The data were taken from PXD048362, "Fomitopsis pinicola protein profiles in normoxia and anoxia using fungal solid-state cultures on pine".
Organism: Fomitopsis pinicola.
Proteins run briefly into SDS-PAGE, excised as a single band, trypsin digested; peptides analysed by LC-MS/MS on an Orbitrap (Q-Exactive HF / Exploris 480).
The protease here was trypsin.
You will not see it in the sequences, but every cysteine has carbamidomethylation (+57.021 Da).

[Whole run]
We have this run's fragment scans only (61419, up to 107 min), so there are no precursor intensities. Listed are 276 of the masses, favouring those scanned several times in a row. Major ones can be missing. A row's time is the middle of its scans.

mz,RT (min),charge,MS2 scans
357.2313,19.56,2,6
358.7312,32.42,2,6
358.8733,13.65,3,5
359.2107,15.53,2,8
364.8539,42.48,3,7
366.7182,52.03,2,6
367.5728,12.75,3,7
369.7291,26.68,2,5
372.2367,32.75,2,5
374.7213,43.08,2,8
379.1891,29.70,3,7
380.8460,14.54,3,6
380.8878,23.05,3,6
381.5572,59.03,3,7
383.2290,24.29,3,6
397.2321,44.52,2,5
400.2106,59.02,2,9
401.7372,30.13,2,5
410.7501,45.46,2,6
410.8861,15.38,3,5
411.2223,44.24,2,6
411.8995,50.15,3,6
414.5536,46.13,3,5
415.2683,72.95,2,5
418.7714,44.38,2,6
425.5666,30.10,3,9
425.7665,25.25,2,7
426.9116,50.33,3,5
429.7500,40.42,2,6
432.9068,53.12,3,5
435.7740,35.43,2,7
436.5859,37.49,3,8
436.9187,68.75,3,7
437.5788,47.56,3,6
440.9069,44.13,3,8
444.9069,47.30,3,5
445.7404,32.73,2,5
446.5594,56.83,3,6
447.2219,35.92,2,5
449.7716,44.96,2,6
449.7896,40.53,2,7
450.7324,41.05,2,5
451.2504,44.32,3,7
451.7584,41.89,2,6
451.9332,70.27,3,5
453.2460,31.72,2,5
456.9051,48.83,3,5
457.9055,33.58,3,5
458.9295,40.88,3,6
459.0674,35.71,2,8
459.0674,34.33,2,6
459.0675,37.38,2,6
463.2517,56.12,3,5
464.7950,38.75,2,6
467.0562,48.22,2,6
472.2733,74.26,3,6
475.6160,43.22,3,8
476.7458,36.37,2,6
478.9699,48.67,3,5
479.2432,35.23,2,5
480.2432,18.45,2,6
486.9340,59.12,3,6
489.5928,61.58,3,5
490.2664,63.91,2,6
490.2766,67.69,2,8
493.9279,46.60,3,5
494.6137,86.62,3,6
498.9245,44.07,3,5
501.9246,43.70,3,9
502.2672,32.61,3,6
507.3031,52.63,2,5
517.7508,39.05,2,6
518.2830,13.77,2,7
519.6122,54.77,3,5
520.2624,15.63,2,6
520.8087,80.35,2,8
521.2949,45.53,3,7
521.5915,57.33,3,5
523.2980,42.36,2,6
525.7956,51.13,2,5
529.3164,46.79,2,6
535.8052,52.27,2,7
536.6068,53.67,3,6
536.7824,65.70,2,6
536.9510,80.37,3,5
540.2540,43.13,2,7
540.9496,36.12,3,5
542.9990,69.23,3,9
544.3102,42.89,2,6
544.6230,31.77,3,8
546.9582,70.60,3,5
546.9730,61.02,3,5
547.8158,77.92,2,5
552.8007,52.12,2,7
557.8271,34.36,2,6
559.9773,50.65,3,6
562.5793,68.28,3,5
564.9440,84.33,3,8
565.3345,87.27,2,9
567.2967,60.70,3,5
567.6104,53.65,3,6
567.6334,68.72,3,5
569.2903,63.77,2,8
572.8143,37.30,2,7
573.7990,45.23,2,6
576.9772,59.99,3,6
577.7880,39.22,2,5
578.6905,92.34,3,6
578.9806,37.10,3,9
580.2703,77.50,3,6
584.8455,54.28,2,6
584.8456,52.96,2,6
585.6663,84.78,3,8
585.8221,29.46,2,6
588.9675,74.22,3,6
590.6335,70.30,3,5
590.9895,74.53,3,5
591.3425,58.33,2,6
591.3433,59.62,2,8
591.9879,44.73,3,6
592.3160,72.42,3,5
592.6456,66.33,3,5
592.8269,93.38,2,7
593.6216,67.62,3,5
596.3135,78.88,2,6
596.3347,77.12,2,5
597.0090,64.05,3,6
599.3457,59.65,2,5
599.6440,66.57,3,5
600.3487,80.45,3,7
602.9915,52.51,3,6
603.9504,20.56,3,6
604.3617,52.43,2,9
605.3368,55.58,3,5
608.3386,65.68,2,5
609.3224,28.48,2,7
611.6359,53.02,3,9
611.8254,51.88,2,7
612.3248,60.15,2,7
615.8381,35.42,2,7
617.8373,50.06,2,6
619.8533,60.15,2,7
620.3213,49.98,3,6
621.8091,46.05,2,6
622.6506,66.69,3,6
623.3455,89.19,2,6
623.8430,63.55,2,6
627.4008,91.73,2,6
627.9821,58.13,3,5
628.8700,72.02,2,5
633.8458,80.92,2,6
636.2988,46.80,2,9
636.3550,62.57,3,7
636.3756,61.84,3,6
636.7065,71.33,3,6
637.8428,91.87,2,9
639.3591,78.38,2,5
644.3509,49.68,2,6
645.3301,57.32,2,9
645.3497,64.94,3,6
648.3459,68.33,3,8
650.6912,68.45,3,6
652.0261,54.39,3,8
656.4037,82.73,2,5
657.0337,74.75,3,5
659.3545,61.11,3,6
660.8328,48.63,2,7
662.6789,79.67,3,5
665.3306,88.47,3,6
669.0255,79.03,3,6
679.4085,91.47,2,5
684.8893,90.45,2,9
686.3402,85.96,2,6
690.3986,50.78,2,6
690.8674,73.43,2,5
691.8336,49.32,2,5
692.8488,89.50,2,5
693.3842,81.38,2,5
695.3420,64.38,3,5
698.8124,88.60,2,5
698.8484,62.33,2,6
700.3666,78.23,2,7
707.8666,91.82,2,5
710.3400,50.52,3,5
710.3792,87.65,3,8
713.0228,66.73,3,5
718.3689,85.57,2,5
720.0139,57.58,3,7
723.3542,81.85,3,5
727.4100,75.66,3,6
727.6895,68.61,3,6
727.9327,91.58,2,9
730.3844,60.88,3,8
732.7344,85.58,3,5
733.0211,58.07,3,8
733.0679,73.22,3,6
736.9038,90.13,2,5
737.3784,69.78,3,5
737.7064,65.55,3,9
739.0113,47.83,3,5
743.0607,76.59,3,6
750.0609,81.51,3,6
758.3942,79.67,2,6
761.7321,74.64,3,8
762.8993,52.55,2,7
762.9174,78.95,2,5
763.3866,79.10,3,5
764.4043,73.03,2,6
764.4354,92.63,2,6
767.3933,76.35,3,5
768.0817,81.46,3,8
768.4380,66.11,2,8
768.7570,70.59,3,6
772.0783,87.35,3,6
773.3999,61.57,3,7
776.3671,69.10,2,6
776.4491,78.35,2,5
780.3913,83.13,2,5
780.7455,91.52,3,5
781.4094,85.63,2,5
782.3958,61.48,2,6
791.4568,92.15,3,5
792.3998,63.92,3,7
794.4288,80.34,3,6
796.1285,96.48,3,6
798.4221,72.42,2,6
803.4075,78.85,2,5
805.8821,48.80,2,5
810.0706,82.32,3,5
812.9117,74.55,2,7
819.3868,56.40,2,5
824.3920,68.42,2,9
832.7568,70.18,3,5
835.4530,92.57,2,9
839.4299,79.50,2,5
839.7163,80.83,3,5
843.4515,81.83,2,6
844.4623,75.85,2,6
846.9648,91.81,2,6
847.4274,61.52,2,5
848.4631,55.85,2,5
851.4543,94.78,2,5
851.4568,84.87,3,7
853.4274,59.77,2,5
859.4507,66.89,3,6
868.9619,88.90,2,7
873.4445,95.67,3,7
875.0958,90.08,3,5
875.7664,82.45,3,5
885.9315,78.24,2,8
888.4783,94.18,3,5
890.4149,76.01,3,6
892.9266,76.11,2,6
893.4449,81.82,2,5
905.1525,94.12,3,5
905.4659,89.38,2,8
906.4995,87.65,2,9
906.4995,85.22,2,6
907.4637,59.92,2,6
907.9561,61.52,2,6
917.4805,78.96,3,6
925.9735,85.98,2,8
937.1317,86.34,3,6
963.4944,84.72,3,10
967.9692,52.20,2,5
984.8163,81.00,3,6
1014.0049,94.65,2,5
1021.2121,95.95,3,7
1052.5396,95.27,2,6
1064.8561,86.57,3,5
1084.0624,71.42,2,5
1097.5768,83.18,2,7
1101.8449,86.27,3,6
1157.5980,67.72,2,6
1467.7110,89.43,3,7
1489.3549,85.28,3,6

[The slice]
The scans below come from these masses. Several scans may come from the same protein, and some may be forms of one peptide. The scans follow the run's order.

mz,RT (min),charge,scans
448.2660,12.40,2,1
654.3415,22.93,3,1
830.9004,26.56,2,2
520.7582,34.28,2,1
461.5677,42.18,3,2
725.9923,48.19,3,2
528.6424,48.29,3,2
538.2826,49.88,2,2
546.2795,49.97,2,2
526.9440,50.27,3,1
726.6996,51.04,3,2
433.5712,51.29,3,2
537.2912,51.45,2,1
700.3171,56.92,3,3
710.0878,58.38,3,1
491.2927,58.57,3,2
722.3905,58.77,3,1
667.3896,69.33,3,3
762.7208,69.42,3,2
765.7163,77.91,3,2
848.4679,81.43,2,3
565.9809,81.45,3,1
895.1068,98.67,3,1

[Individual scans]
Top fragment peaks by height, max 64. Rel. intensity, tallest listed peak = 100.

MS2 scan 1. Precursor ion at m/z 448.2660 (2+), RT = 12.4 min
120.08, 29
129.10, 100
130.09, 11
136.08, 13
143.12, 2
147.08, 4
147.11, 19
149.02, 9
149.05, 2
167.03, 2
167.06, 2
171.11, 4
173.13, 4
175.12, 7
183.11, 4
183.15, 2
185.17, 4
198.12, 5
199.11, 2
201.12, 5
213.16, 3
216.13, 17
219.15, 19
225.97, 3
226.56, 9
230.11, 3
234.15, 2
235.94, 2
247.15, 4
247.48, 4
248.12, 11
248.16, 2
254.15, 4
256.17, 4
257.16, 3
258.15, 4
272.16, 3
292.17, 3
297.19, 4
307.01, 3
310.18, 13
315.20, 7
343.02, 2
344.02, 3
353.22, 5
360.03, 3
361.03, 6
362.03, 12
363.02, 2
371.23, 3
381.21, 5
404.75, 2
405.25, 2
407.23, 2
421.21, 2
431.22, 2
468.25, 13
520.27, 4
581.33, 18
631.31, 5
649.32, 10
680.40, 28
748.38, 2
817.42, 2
First choice: SKVISAYK 0.99
Annotation: 147.11 = y1+, 310.18 = y2+, 381.21 = y3+, 468.25 = y4+, 581.33 = y5+, 680.40 = y6+, 404.75 = y7++, 216.13 = b2+, 315.20 = b3+, 129.10 = y1-H2O+, 130.09 = y1-NH3+, 292.17 = y2-H2O+, 198.12 = b2-H2O+, 199.11 = b2-NH3+, 297.19 = b3-H2O+, 254.15 = int. ISA-H2O, 272.16 = int. ISA, 371.23 = int. VISA, 136.08 = Imm-Y

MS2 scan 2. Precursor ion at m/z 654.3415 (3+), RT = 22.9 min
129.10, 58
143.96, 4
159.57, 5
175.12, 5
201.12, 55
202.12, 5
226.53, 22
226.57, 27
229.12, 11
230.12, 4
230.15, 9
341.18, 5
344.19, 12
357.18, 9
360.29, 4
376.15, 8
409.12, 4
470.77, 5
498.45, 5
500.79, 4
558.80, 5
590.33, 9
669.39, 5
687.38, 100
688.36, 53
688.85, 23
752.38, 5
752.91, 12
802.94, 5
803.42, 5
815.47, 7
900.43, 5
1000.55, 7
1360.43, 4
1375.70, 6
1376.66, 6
First choice: DIQTKPYDGQKPGTSGLR 0.90
Annotation: 175.12 = y1+, 590.33 = y6+, 687.38 = y7+, 344.19 = y7++, 815.47 = y8+, 1000.55 = y10+, 500.79 = y10++, 1375.70 = y13+, 688.36 = y13++, 802.94 = y15++, 229.12 = b2+, 357.18 = b3+, 201.12 = a2+, 230.15 = int. TK, 376.15 = int. PYD

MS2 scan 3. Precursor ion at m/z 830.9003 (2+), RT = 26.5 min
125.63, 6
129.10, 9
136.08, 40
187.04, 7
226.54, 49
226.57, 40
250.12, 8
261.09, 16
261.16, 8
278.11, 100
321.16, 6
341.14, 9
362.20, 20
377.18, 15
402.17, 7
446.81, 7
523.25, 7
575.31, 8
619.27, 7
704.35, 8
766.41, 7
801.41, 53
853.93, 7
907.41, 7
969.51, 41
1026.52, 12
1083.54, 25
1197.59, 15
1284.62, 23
First choice: YNVSNGGPAPENVTNK 0.99
Annotation: 261.16 = y2+, 362.20 = y3+, 575.31 = y5+, 704.35 = y6+, 801.41 = y7+, 969.51 = y9+, 1026.52 = y10+, 1083.54 = y11+, 1197.59 = y12+, 1284.62 = y13+, 278.11 = b2+, 377.18 = b3+, 129.10 = y1-H2O+, 261.09 = b2-NH3+, 250.12 = a2+, 341.14 = int. PEN, 136.08 = Imm-Y

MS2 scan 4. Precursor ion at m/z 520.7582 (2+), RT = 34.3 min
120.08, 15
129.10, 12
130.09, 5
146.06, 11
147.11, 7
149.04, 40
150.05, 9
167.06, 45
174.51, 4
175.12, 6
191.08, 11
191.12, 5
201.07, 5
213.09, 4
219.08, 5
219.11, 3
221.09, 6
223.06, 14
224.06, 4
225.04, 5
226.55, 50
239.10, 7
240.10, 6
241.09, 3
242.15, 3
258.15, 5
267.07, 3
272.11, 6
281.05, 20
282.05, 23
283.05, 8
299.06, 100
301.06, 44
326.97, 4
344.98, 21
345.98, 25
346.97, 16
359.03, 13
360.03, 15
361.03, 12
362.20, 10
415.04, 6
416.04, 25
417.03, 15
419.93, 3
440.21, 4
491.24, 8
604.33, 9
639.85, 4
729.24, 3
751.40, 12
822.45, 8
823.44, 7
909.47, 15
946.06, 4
First choice: MSAFLESQK 0.99
Annotation: 147.11 = y1+, 362.20 = y3+, 491.24 = y4+, 604.33 = y5+, 751.40 = y6+, 822.45 = y7+, 909.47 = y8+, 219.08 = b2+, 129.10 = y1-H2O+, 130.09 = y1-NH3+, 258.15 = y2-NH3+, 201.07 = b2-H2O+, 272.11 = b3-H2O+, 191.08 = a2+, 120.08 = Imm-F

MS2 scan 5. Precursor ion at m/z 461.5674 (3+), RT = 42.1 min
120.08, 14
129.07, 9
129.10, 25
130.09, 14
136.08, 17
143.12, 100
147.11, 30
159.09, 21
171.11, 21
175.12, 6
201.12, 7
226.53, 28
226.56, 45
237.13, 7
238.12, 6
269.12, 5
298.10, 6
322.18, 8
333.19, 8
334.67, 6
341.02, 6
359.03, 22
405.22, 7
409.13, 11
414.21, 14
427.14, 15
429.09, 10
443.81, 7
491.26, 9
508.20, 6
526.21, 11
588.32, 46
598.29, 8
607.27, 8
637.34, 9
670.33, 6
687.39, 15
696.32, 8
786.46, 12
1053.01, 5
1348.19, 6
First choice: GLECHVVPTGWK 0.99
Annotation: 147.11 = y1+, 333.19 = y2+, 491.26 = y4+, 588.32 = y5+, 687.39 = y6+, 786.46 = y7+, 171.11 = b2+, 696.32 = b6+, 129.10 = y1-H2O+, 130.09 = y1-NH3+, 598.29 = y10-NH3++, 143.12 = a2+, 237.13 = int. HV, 298.10 = int. CH, 409.13 = int. ECH-H2O, 427.14 = int. ECH, 526.21 = int. ECHV, 159.09 = Imm-W

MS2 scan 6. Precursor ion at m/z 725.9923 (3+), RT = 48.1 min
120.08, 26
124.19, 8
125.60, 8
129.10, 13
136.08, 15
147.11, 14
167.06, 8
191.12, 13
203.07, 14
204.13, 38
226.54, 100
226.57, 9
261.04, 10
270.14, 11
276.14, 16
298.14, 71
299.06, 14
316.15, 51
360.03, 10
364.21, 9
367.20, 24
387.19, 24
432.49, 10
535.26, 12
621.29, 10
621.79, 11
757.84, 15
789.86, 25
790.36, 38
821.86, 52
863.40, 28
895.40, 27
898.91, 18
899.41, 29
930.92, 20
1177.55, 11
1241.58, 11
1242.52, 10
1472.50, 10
First choice: DSIAFGAASDGDGDRNM[Oxidation]IYGK 0.99
Annotation: 147.11 = y1+, 204.13 = y2+, 367.20 = y3+, 535.26 = y9++, 1241.58 = y11+, 621.29 = y11++, 757.84 = y14++, 821.86 = y16++, 895.40 = y17++, 930.92 = y18++, 203.07 = b2+, 316.15 = b3+, 387.19 = b4+, 129.10 = y1-H2O+, 789.86 = y16-CH4SO++, 863.40 = y17-CH4SO++, 898.91 = y18-CH4SO++, 298.14 = b3-H2O+, 276.14 = int. AFG, 120.08 = Imm-F, 136.08 = Imm-Y, 621.79 = y11++ 13C, 790.36 = y16-CH4SO++ 13C, 899.41 = y18-CH4SO++ 13C

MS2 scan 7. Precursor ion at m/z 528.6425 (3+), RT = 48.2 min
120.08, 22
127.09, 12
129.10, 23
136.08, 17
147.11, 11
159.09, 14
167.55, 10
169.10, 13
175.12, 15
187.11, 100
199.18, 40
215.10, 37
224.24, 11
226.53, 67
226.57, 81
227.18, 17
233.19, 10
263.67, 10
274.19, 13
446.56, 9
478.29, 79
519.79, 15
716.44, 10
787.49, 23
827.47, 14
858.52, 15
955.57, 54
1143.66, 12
First choice: DVILSTPAASNVIRK 0.99
Annotation: 147.11 = y1+, 716.44 = y6+, 787.49 = y7+, 858.52 = y8+, 955.57 = y9+, 478.29 = y9++, 1143.66 = y11+, 215.10 = b2+, 129.10 = y1-H2O+, 187.11 = a2+, 169.10 = int. PA, 199.18 = int. IL-CO, 227.18 = int. IL

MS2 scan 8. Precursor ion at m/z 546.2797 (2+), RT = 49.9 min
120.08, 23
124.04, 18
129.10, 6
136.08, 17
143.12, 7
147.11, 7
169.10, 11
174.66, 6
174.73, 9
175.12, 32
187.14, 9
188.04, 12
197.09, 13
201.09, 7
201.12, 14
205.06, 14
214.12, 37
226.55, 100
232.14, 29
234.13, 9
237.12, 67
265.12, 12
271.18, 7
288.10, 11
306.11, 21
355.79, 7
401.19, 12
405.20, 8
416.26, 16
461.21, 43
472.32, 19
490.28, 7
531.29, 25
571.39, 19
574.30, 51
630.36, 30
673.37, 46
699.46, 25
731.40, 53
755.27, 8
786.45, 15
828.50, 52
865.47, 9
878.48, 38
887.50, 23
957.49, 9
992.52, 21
First choice: GM[Oxidation]TLVIGGDGR 0.99
Annotation: 175.12 = y1+, 232.14 = y2+, 461.21 = y5+, 574.30 = y6+, 673.37 = y7+, 786.45 = y8+, 887.50 = y9+, 205.06 = b2+, 306.11 = b3+, 288.10 = b3-H2O+, 401.19 = b4-H2O+
Probable second peptide in the scan: VNFTVDQIR (2+, m/z 546.30): 214.12 = b2+, 416.26 = y3+, 531.29 = y4+, 630.36 = y5+, 731.40 = y6+, 878.48 = y7+, 992.52 = y8+

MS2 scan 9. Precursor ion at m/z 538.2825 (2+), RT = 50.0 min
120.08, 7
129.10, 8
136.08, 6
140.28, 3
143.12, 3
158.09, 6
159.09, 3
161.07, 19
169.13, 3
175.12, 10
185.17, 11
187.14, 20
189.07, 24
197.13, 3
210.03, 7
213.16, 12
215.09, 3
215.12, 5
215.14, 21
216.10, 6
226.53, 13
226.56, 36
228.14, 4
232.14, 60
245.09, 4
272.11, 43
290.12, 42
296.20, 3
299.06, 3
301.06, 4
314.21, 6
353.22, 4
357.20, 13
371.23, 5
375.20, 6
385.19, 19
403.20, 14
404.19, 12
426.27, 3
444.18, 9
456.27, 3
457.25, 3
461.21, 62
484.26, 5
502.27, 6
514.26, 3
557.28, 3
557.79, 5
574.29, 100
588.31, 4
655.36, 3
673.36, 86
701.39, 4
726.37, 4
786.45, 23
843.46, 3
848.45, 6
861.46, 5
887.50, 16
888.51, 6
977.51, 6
Against scan 8, the neutral mass is about 15.99 Da lighter. Recurring here: that scan's y1+, y2+, y5+, y6+, y7+, y8+ and y9+. Moved by the same mass: scan 8's b2+ to 189.07, b3+ to 290.12.
First choice: GMTLVIGGDGR 0.99
Annotation: 175.12 = y1+, 232.14 = y2+, 404.19 = y4+, 461.21 = y5+, 574.29 = y6+, 673.36 = y7+, 786.45 = y8+, 887.50 = y9+, 189.07 = b2+, 290.12 = b3+, 403.20 = b4+, 502.27 = b5+, 158.09 = y1-NH3+, 215.12 = y2-NH3+, 444.18 = y5-NH3+, 655.36 = y7-H2O+, 272.11 = b3-H2O+, 385.19 = b4-H2O+, 484.26 = b5-H2O+, 161.07 = a2+, 375.20 = a4+, 185.17 = int. LV-CO, 187.14 = int. TL-CO, 197.13 = int. TL-H2O, 213.16 = int. LV, 215.14 = int. TL, 296.20 = int. TLV-H2O, 314.21 = int. TLV

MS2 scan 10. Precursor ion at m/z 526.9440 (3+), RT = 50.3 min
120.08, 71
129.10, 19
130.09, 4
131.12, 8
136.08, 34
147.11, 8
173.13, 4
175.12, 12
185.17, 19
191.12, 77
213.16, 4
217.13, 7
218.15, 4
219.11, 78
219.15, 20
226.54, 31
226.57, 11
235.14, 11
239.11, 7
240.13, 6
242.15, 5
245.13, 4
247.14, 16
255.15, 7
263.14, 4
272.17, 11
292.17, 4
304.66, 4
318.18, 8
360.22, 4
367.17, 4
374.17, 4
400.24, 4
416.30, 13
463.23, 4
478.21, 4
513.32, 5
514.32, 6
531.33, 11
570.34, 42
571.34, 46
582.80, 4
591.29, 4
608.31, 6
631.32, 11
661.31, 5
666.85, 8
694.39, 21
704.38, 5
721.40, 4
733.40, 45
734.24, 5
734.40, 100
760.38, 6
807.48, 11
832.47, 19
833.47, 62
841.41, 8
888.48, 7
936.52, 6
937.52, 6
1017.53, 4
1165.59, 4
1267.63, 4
First choice: VFAPFEKVDADAAAK 0.99
Annotation: 147.11 = y1+, 218.15 = y2+, 360.22 = y4+, 661.31 = y7+, 760.38 = y8+, 888.48 = y9+, 1017.53 = y10+, 582.80 = y11++, 631.32 = y12++, 666.85 = y13++, 247.14 = b2+, 318.18 = b3+, 129.10 = y1-H2O+, 130.09 = y1-NH3+, 219.15 = a2+, 120.08 = Imm-F
Probable second peptide in the scan: AFVYGLQPR (2+, m/z 525.79): 175.12 = y1+, 219.11 = b2+, 272.17 = y2+, 513.32 = y4+, 570.34 = y5+, 733.40 = y6+, 832.47 = y7+

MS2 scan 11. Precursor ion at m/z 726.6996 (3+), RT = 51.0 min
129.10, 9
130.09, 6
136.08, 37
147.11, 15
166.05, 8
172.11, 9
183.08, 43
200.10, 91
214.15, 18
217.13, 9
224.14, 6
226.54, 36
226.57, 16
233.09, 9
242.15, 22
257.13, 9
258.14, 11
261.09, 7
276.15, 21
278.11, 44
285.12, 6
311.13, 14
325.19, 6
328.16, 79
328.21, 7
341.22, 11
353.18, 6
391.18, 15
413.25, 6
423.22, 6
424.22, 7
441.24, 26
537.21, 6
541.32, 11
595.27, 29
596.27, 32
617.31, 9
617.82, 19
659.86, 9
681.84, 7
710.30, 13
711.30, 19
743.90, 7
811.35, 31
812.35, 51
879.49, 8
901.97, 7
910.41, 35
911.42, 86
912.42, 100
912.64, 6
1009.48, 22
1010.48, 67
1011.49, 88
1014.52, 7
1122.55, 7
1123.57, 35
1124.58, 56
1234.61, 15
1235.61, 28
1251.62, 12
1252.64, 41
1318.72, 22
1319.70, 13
Relative to scan 3, the neutral mass is about 517.29 Da heavier. Recurring here: scan 3's b2+. Shifted by that mass: scan 3's y3+ to 879.49 (y7+ here), y7+ to 1318.72 (y11+ here).
First choice: YNVSNGGPAPENVTNKIFEK 0.90
Annotation: 147.11 = y1+, 276.15 = y2+, 423.22 = y3+, 879.49 = y7+, 1318.72 = y11+, 659.86 = y11++, 743.90 = y13++, 278.11 = b2+, 129.10 = y1-H2O+, 130.09 = y1-NH3+, 258.14 = y2-H2O+, 261.09 = b2-NH3+, 136.08 = Imm-Y
Probable second peptide in the scan: AQQLVVTDGFDEK (2+, m/z 725.36): 200.10 = b2+, 328.16 = b3+, 391.18 = y3+, 441.24 = b4+, 595.27 = y5+, 710.30 = y6+, 811.35 = y7+, 910.41 = y8+, 1009.48 = y9+

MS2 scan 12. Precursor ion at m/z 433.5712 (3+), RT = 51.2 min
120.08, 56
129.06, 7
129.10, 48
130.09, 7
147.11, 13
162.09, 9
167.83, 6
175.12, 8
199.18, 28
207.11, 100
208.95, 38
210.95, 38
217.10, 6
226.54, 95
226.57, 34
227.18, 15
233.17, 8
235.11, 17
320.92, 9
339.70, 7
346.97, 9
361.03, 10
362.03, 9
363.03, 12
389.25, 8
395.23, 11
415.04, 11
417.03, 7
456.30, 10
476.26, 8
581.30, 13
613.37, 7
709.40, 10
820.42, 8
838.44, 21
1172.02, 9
First choice: SFLLEKADTFK 0.99
Annotation: 147.11 = y1+, 395.23 = y3+, 581.30 = y5+, 709.40 = y6+, 838.44 = y7+, 476.26 = y8++, 235.11 = b2+, 129.10 = y1-H2O+, 130.09 = y1-NH3+, 820.42 = y7-H2O+, 207.11 = a2+, 120.08 = Imm-F

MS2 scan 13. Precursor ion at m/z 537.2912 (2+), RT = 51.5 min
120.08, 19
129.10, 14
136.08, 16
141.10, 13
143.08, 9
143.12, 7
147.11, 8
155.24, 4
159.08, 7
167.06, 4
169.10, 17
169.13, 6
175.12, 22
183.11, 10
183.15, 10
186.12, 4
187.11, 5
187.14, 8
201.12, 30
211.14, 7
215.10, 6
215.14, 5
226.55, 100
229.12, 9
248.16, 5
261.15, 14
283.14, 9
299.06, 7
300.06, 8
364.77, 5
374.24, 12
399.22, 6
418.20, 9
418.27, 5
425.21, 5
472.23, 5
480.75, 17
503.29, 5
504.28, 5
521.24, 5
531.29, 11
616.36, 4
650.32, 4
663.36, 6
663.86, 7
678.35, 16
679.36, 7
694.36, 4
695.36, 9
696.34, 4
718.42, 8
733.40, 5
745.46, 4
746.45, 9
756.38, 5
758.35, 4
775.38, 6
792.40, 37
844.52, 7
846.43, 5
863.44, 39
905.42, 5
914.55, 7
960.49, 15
First choice: LPANFLQDR 0.99
Annotation: 175.12 = y1+, 418.20 = y3+, 531.29 = y4+, 678.35 = y5+, 792.40 = y6+, 863.44 = y7+, 960.49 = y8+, 480.75 = y8++, 211.14 = b2+, 775.38 = y6-NH3+, 472.23 = y8-NH3++, 183.15 = a2+, 283.14 = int. PAN, 120.08 = Imm-F
Probable second peptide in the scan: AAAEHLTPVTLELGGK (3+, m/z 536.30): 143.08 = b2+, 147.11 = y1+, 261.15 = y3+, 374.24 = y4+, 503.29 = y5+, 616.36 = y6+

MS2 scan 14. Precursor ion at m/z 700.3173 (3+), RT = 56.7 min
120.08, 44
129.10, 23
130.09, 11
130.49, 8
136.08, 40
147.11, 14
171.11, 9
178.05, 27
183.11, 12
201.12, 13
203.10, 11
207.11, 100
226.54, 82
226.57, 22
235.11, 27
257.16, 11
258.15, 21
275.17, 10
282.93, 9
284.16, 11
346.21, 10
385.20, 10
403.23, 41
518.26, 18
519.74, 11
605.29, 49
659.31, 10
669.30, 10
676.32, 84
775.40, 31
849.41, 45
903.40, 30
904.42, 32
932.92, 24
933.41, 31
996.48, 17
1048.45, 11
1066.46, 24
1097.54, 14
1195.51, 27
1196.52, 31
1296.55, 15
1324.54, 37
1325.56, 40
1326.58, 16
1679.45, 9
First choice: SFFSRYDYEEVASDGAQK 0.99
Annotation: 147.11 = y1+, 275.17 = y2+, 346.21 = y3+, 403.23 = y4+, 518.26 = y5+, 605.29 = y6+, 676.32 = y7+, 775.40 = y8+, 904.42 = y9+, 1196.52 = y11+, 932.92 = y16++, 235.11 = b2+, 903.40 = b7+, 1066.46 = b8+, 1195.51 = b9+, 1324.54 = b10+, 129.10 = y1-H2O+, 130.09 = y1-NH3+, 257.16 = y2-H2O+, 258.15 = y2-NH3+, 659.31 = y7-NH3+, 1048.45 = b8-H2O+, 207.11 = a2+, 1296.55 = a10+, 171.11 = int. VA, 120.08 = Imm-F, 136.08 = Imm-Y

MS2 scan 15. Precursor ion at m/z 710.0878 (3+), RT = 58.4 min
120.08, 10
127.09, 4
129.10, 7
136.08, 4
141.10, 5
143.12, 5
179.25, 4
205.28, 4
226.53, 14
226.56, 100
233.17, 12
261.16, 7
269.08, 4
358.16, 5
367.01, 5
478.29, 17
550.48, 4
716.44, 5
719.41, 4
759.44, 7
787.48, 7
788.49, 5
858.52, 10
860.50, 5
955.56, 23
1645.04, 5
Relative to scan 7, this peptide measures about 544.34 Da heavier. Shared peaks include that scan's y6+, y7+, y8+, y9+ and y9++. Shifted by that mass: scan 7's b2+ to 759.44 (b7+ here).
First choice: FIVGKDVILSTPAASNVIRK 0.90
Annotation: 716.44 = y6+, 787.48 = y7+, 858.52 = y8+, 955.56 = y9+, 478.29 = y9++, 261.16 = b2+, 759.44 = b7+, 129.10 = y1-H2O+, 233.17 = a2+, 120.08 = Imm-F

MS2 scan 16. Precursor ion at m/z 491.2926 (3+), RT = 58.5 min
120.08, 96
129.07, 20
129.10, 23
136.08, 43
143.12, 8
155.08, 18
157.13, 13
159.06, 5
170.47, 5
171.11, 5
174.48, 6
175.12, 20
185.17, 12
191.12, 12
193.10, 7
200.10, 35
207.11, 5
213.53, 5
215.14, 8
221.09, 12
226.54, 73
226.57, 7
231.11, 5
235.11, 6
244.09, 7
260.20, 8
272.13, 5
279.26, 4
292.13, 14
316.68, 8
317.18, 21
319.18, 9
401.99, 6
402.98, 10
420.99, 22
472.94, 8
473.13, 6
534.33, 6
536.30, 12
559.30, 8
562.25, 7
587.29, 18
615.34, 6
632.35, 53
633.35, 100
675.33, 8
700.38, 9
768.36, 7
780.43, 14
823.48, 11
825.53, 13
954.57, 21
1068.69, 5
First choice: LGYAIEAGRLPAKL 0.90
Annotation: 260.20 = y2+, 825.53 = y8+, 954.57 = y9+, 534.33 = y10++, 171.11 = b2+, 700.38 = b7-H2O+, 143.12 = a2+, 136.08 = Imm-Y

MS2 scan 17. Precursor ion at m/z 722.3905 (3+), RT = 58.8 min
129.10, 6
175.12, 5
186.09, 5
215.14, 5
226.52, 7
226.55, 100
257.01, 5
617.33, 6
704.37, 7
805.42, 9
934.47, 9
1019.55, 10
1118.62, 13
First choice: LLALNHEEVVIETSGSAGAVR 0.90
Annotation: 175.12 = y1+, 617.33 = y7+, 704.37 = y8+, 805.42 = y9+, 934.47 = y10+, 1019.55 = b9+, 1118.62 = b10+

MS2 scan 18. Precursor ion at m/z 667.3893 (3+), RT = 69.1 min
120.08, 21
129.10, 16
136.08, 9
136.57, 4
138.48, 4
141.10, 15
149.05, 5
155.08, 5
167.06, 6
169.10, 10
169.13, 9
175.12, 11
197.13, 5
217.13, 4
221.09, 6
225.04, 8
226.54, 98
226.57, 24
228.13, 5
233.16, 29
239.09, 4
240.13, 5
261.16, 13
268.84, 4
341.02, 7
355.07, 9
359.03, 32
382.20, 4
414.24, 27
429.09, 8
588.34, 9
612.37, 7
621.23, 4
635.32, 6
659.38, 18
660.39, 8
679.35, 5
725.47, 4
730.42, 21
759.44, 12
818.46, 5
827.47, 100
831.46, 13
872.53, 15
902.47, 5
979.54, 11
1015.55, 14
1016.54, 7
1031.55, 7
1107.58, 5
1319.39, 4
Relative to scan 15, the neutral mass is about 128.10 Da lighter. Recurring here: that scan's b2+ and b7+. Shifted by that mass, divided by the ion's charge: scan 15's y6+ to 588.34 (y5+ here), y7+ to 659.38 (y6+ here), y8+ to 730.42 (y7+ here), y9+ to 827.47 (y8+ here), y9++ to 414.24 (y8++ here).
First choice: FIVGKDVILSTPAASNVIR 0.99
Annotation: 175.12 = y1+, 588.34 = y5+, 659.38 = y6+, 730.42 = y7+, 827.47 = y8+, 414.24 = y8++, 1015.55 = y10+, 261.16 = b2+, 759.44 = b7+, 872.53 = b8+, 233.16 = a2+, 141.10 = int. PA-CO, 169.10 = int. PA, 240.13 = int. PAA, 120.08 = Imm-F

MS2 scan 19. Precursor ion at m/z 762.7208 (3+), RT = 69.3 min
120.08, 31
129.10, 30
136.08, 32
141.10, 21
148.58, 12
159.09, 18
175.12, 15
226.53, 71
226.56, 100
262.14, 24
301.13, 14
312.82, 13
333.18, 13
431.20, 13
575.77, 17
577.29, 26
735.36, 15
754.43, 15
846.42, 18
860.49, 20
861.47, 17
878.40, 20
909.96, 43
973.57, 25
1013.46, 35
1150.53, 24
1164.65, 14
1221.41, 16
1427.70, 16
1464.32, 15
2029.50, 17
First choice: PPATTPPVVLYHYDASPFADK 0.90
Annotation: 262.14 = y2+, 333.18 = y3+, 577.29 = y5+, 735.36 = y7+, 1013.46 = y9+, 1150.53 = y10+, 575.77 = y10++, 909.96 = y16++, 860.49 = b9+, 973.57 = b10+, 129.10 = y1-H2O+, 846.42 = b16-H2O++, 301.13 = int. YH, 120.08 = Imm-F, 136.08 = Imm-Y

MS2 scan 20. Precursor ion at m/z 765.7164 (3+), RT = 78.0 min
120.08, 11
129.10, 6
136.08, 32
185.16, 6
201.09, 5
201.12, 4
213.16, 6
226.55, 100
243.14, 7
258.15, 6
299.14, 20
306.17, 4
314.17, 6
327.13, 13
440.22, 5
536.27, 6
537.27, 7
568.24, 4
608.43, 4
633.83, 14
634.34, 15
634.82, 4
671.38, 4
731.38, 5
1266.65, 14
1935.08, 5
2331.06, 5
First choice: YYLEAELFPPATNHLPYEK 0.60; alternatively anything else 0.40
Annotation: 536.27 = y4+, 1266.65 = y11+, 633.83 = y11++, 327.13 = b2+, 440.22 = b3+, 129.10 = y1-H2O+, 258.15 = y2-H2O+, 299.14 = a2+, 314.17 = int. LEA, 120.08 = Imm-F, 136.08 = Imm-Y, 634.34 = y11++ 13C

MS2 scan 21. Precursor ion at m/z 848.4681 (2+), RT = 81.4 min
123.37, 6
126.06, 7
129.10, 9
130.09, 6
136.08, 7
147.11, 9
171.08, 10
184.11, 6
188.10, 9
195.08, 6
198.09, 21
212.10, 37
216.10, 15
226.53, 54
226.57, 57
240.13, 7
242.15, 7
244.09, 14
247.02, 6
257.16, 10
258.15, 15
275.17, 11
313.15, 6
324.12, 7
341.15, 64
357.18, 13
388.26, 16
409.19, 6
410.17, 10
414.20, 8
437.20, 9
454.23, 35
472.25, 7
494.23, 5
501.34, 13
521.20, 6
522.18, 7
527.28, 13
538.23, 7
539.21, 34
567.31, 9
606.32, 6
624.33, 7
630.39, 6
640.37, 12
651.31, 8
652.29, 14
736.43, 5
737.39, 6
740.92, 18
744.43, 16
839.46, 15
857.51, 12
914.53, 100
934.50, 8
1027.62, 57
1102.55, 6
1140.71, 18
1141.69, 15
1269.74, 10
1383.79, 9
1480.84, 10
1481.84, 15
First choice: QSPNELIGINELLQK 0.99
Annotation: 147.11 = y1+, 275.17 = y2+, 388.26 = y3+, 501.34 = y4+, 630.39 = y5+, 744.43 = y6+, 857.51 = y7+, 914.53 = y8+, 1027.62 = y9+, 1140.71 = y10+, 1269.74 = y11+, 1383.79 = y12+, 1480.84 = y13+, 740.92 = y13++, 216.10 = b2+, 313.15 = b3+, 129.10 = y1-H2O+, 130.09 = y1-NH3+, 257.16 = y2-H2O+, 258.15 = y2-NH3+, 198.09 = b2-H2O+, 409.19 = b4-H2O+, 410.17 = b4-NH3+, 538.23 = b5-H2O+, 539.21 = b5-NH3+, 651.31 = b6-H2O+, 652.29 = b6-NH3+, 934.50 = b9-H2O+, 188.10 = a2+, 839.46 = p-H2O++, 184.11 = int. PN-CO, 212.10 = int. PN, 242.15 = int. LQ, 244.09 = int. NE, 341.15 = int. PNE, 357.18 = int. NEL, 454.23 = int. PNEL, 567.31 = int. PNELI, 1481.84 = y13+ 13C

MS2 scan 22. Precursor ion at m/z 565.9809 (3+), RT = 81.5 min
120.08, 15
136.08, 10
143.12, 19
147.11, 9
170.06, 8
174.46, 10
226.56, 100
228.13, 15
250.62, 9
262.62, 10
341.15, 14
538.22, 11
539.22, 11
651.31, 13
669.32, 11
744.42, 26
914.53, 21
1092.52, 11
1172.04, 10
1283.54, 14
The same neutral mass as scan 21, in a different charge state and at about the same time. Shared peaks include scan 21's y1+, y6+ and y8+.
First choice: QSPNELIGINELLQK 0.90
Annotation: 147.11 = y1+, 744.42 = y6+, 914.53 = y8+, 669.32 = b6+, 538.22 = b5-H2O+, 539.22 = b5-NH3+, 651.31 = b6-H2O+, 341.15 = int. PNE

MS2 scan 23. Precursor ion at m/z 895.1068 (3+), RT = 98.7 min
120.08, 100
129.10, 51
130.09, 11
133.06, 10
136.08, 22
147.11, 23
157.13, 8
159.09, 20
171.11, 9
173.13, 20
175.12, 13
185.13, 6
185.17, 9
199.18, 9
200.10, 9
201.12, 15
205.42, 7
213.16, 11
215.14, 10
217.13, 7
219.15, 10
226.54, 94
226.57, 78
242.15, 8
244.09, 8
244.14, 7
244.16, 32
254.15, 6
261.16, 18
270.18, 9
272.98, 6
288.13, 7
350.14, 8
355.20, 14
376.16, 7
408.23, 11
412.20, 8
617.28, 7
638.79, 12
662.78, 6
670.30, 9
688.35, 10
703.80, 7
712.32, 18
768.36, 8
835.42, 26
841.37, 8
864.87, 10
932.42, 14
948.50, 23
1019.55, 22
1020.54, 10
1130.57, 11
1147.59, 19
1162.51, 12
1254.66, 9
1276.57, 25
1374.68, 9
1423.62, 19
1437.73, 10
First choice: VFQQEHYTENFIQAIFDSIEPK 0.99
Annotation: 147.11 = y1+, 244.16 = y2+, 688.35 = y6+, 835.42 = y7+, 948.50 = y8+, 1019.55 = y9+, 1147.59 = y10+, 932.42 = b7+, 1162.51 = b9+, 1276.57 = b10+, 638.79 = b10++, 1423.62 = b11+, 712.32 = b11++, 129.10 = y1-H2O+, 130.09 = y1-NH3+, 355.20 = y3-H2O+, 1130.57 = y10-NH3+, 703.80 = b11-NH3++, 219.15 = a2+, 157.13 = int. AI-CO, 173.13 = int. SI-CO, 185.13 = int. AI, 200.10 = int. QA, 201.12 = int. SI, 242.15 = int. IQ, 244.09 = int. EN, 350.14 = int. FDS, 120.08 = Imm-F, 136.08 = Imm-Y

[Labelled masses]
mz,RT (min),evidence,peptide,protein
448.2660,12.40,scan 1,SKVISAYK,"phosphoglucomutase (alpha-D-glucose-1,6-bisphosphate-dependent) (S8EFE5)"
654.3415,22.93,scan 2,DIQTKPYDGQKPGTSGLR,"phosphoglucomutase (alpha-D-glucose-1,6-bisphosphate-dependent) (S8EFE5)"
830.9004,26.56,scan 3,YNVSNGGPAPENVTNK,"phosphoglucomutase (alpha-D-glucose-1,6-bisphosphate-dependent) (S8EFE5)"
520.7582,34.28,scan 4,MSAFLESQK,GST N-terminal domain-containing protein (S8FZQ2)
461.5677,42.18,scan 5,GLECHVVPTGWK,"phosphoglucomutase (alpha-D-glucose-1,6-bisphosphate-dependent) (S8EFE5)"
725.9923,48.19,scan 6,DSIAFGAASDGDGDRNM[Oxidation]IYGK,"phosphoglucomutase (alpha-D-glucose-1,6-bisphosphate-dependent) (S8EFE5)"
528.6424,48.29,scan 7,DVILSTPAASNVIRK,"phosphoglucomutase (alpha-D-glucose-1,6-bisphosphate-dependent) (S8EFE5)"
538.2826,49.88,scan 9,GMTLVIGGDGR,"phosphoglucomutase (alpha-D-glucose-1,6-bisphosphate-dependent) (S8EFE5)"
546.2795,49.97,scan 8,GM[Oxidation]TLVIGGDGR,"phosphoglucomutase (alpha-D-glucose-1,6-bisphosphate-dependent) (S8EFE5)"
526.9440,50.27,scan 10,VFAPFEKVDADAAAK,GST N-terminal domain-containing protein (S8FZQ2)
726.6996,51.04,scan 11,YNVSNGGPAPENVTNKIFEK,"phosphoglucomutase (alpha-D-glucose-1,6-bisphosphate-dependent) (S8EFE5)"
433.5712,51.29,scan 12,SFLLEKADTFK,"phosphoglucomutase (alpha-D-glucose-1,6-bisphosphate-dependent) (S8EFE5)"
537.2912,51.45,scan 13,LPANFLQDR,GST N-terminal domain-containing protein (S8FZQ2)
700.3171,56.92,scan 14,SFFSRYDYEEVASDGAQK,"phosphoglucomutase (alpha-D-glucose-1,6-bisphosphate-dependent) (S8EFE5)"
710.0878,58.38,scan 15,FIVGKDVILSTPAASNVIRK,"phosphoglucomutase (alpha-D-glucose-1,6-bisphosphate-dependent) (S8EFE5)"
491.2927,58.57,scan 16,LGYAIEAGRLPAKL,GST N-terminal domain-containing protein (S8FZQ2)
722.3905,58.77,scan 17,LLALNHEEVVIETSGSAGAVR,GST N-terminal domain-containing protein (S8FZQ2)
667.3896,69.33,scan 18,FIVGKDVILSTPAASNVIR,"phosphoglucomutase (alpha-D-glucose-1,6-bisphosphate-dependent) (S8EFE5)"
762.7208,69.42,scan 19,PPATTPPVVLYHYDASPFADK,GST N-terminal domain-containing protein (S8FZQ2)
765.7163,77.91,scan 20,YYLEAELFPPATNHLPYEK (uncertain),"GST N-terminal domain-containing protein (S8FZQ2), if the peptide is right"
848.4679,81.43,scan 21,QSPNELIGINELLQK,"phosphoglucomutase (alpha-D-glucose-1,6-bisphosphate-dependent) (S8EFE5)"
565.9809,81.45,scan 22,QSPNELIGINELLQK,"phosphoglucomutase (alpha-D-glucose-1,6-bisphosphate-dependent) (S8EFE5)"
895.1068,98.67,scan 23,VFQQEHYTENFIQAIFDSIEPK,"phosphoglucomutase (alpha-D-glucose-1,6-bisphosphate-dependent) (S8EFE5)"

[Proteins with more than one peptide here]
- Scans 1, 2, 3, 5, 6, 7, 8, 9, 11, 12, 14, 15, 18, 21, 22 and 23: 14 peptides of phosphoglucomutase (alpha-D-glucose-1,6-bisphosphate-dependent) (FOMPIDRAFT_1022996, S8EFE5, Fomitopsis schrenkii). These scans cover residues 7-24, 29-61, 83-102, 128-155, 201-211, 271-291, 341-352, 400-414 and 422-439 of its 566 residues.
- Scans 4, 10, 13, 16, 17 and 19: 6 peptides of GST N-terminal domain-containing protein (FOMPIDRAFT_1035256, S8FZQ2, Fomitopsis schrenkii). These scans cover residues 2-22, 137-145, 206-229, 276-296 and 302-315 of its 315 residues. Scan 20 may belong here too.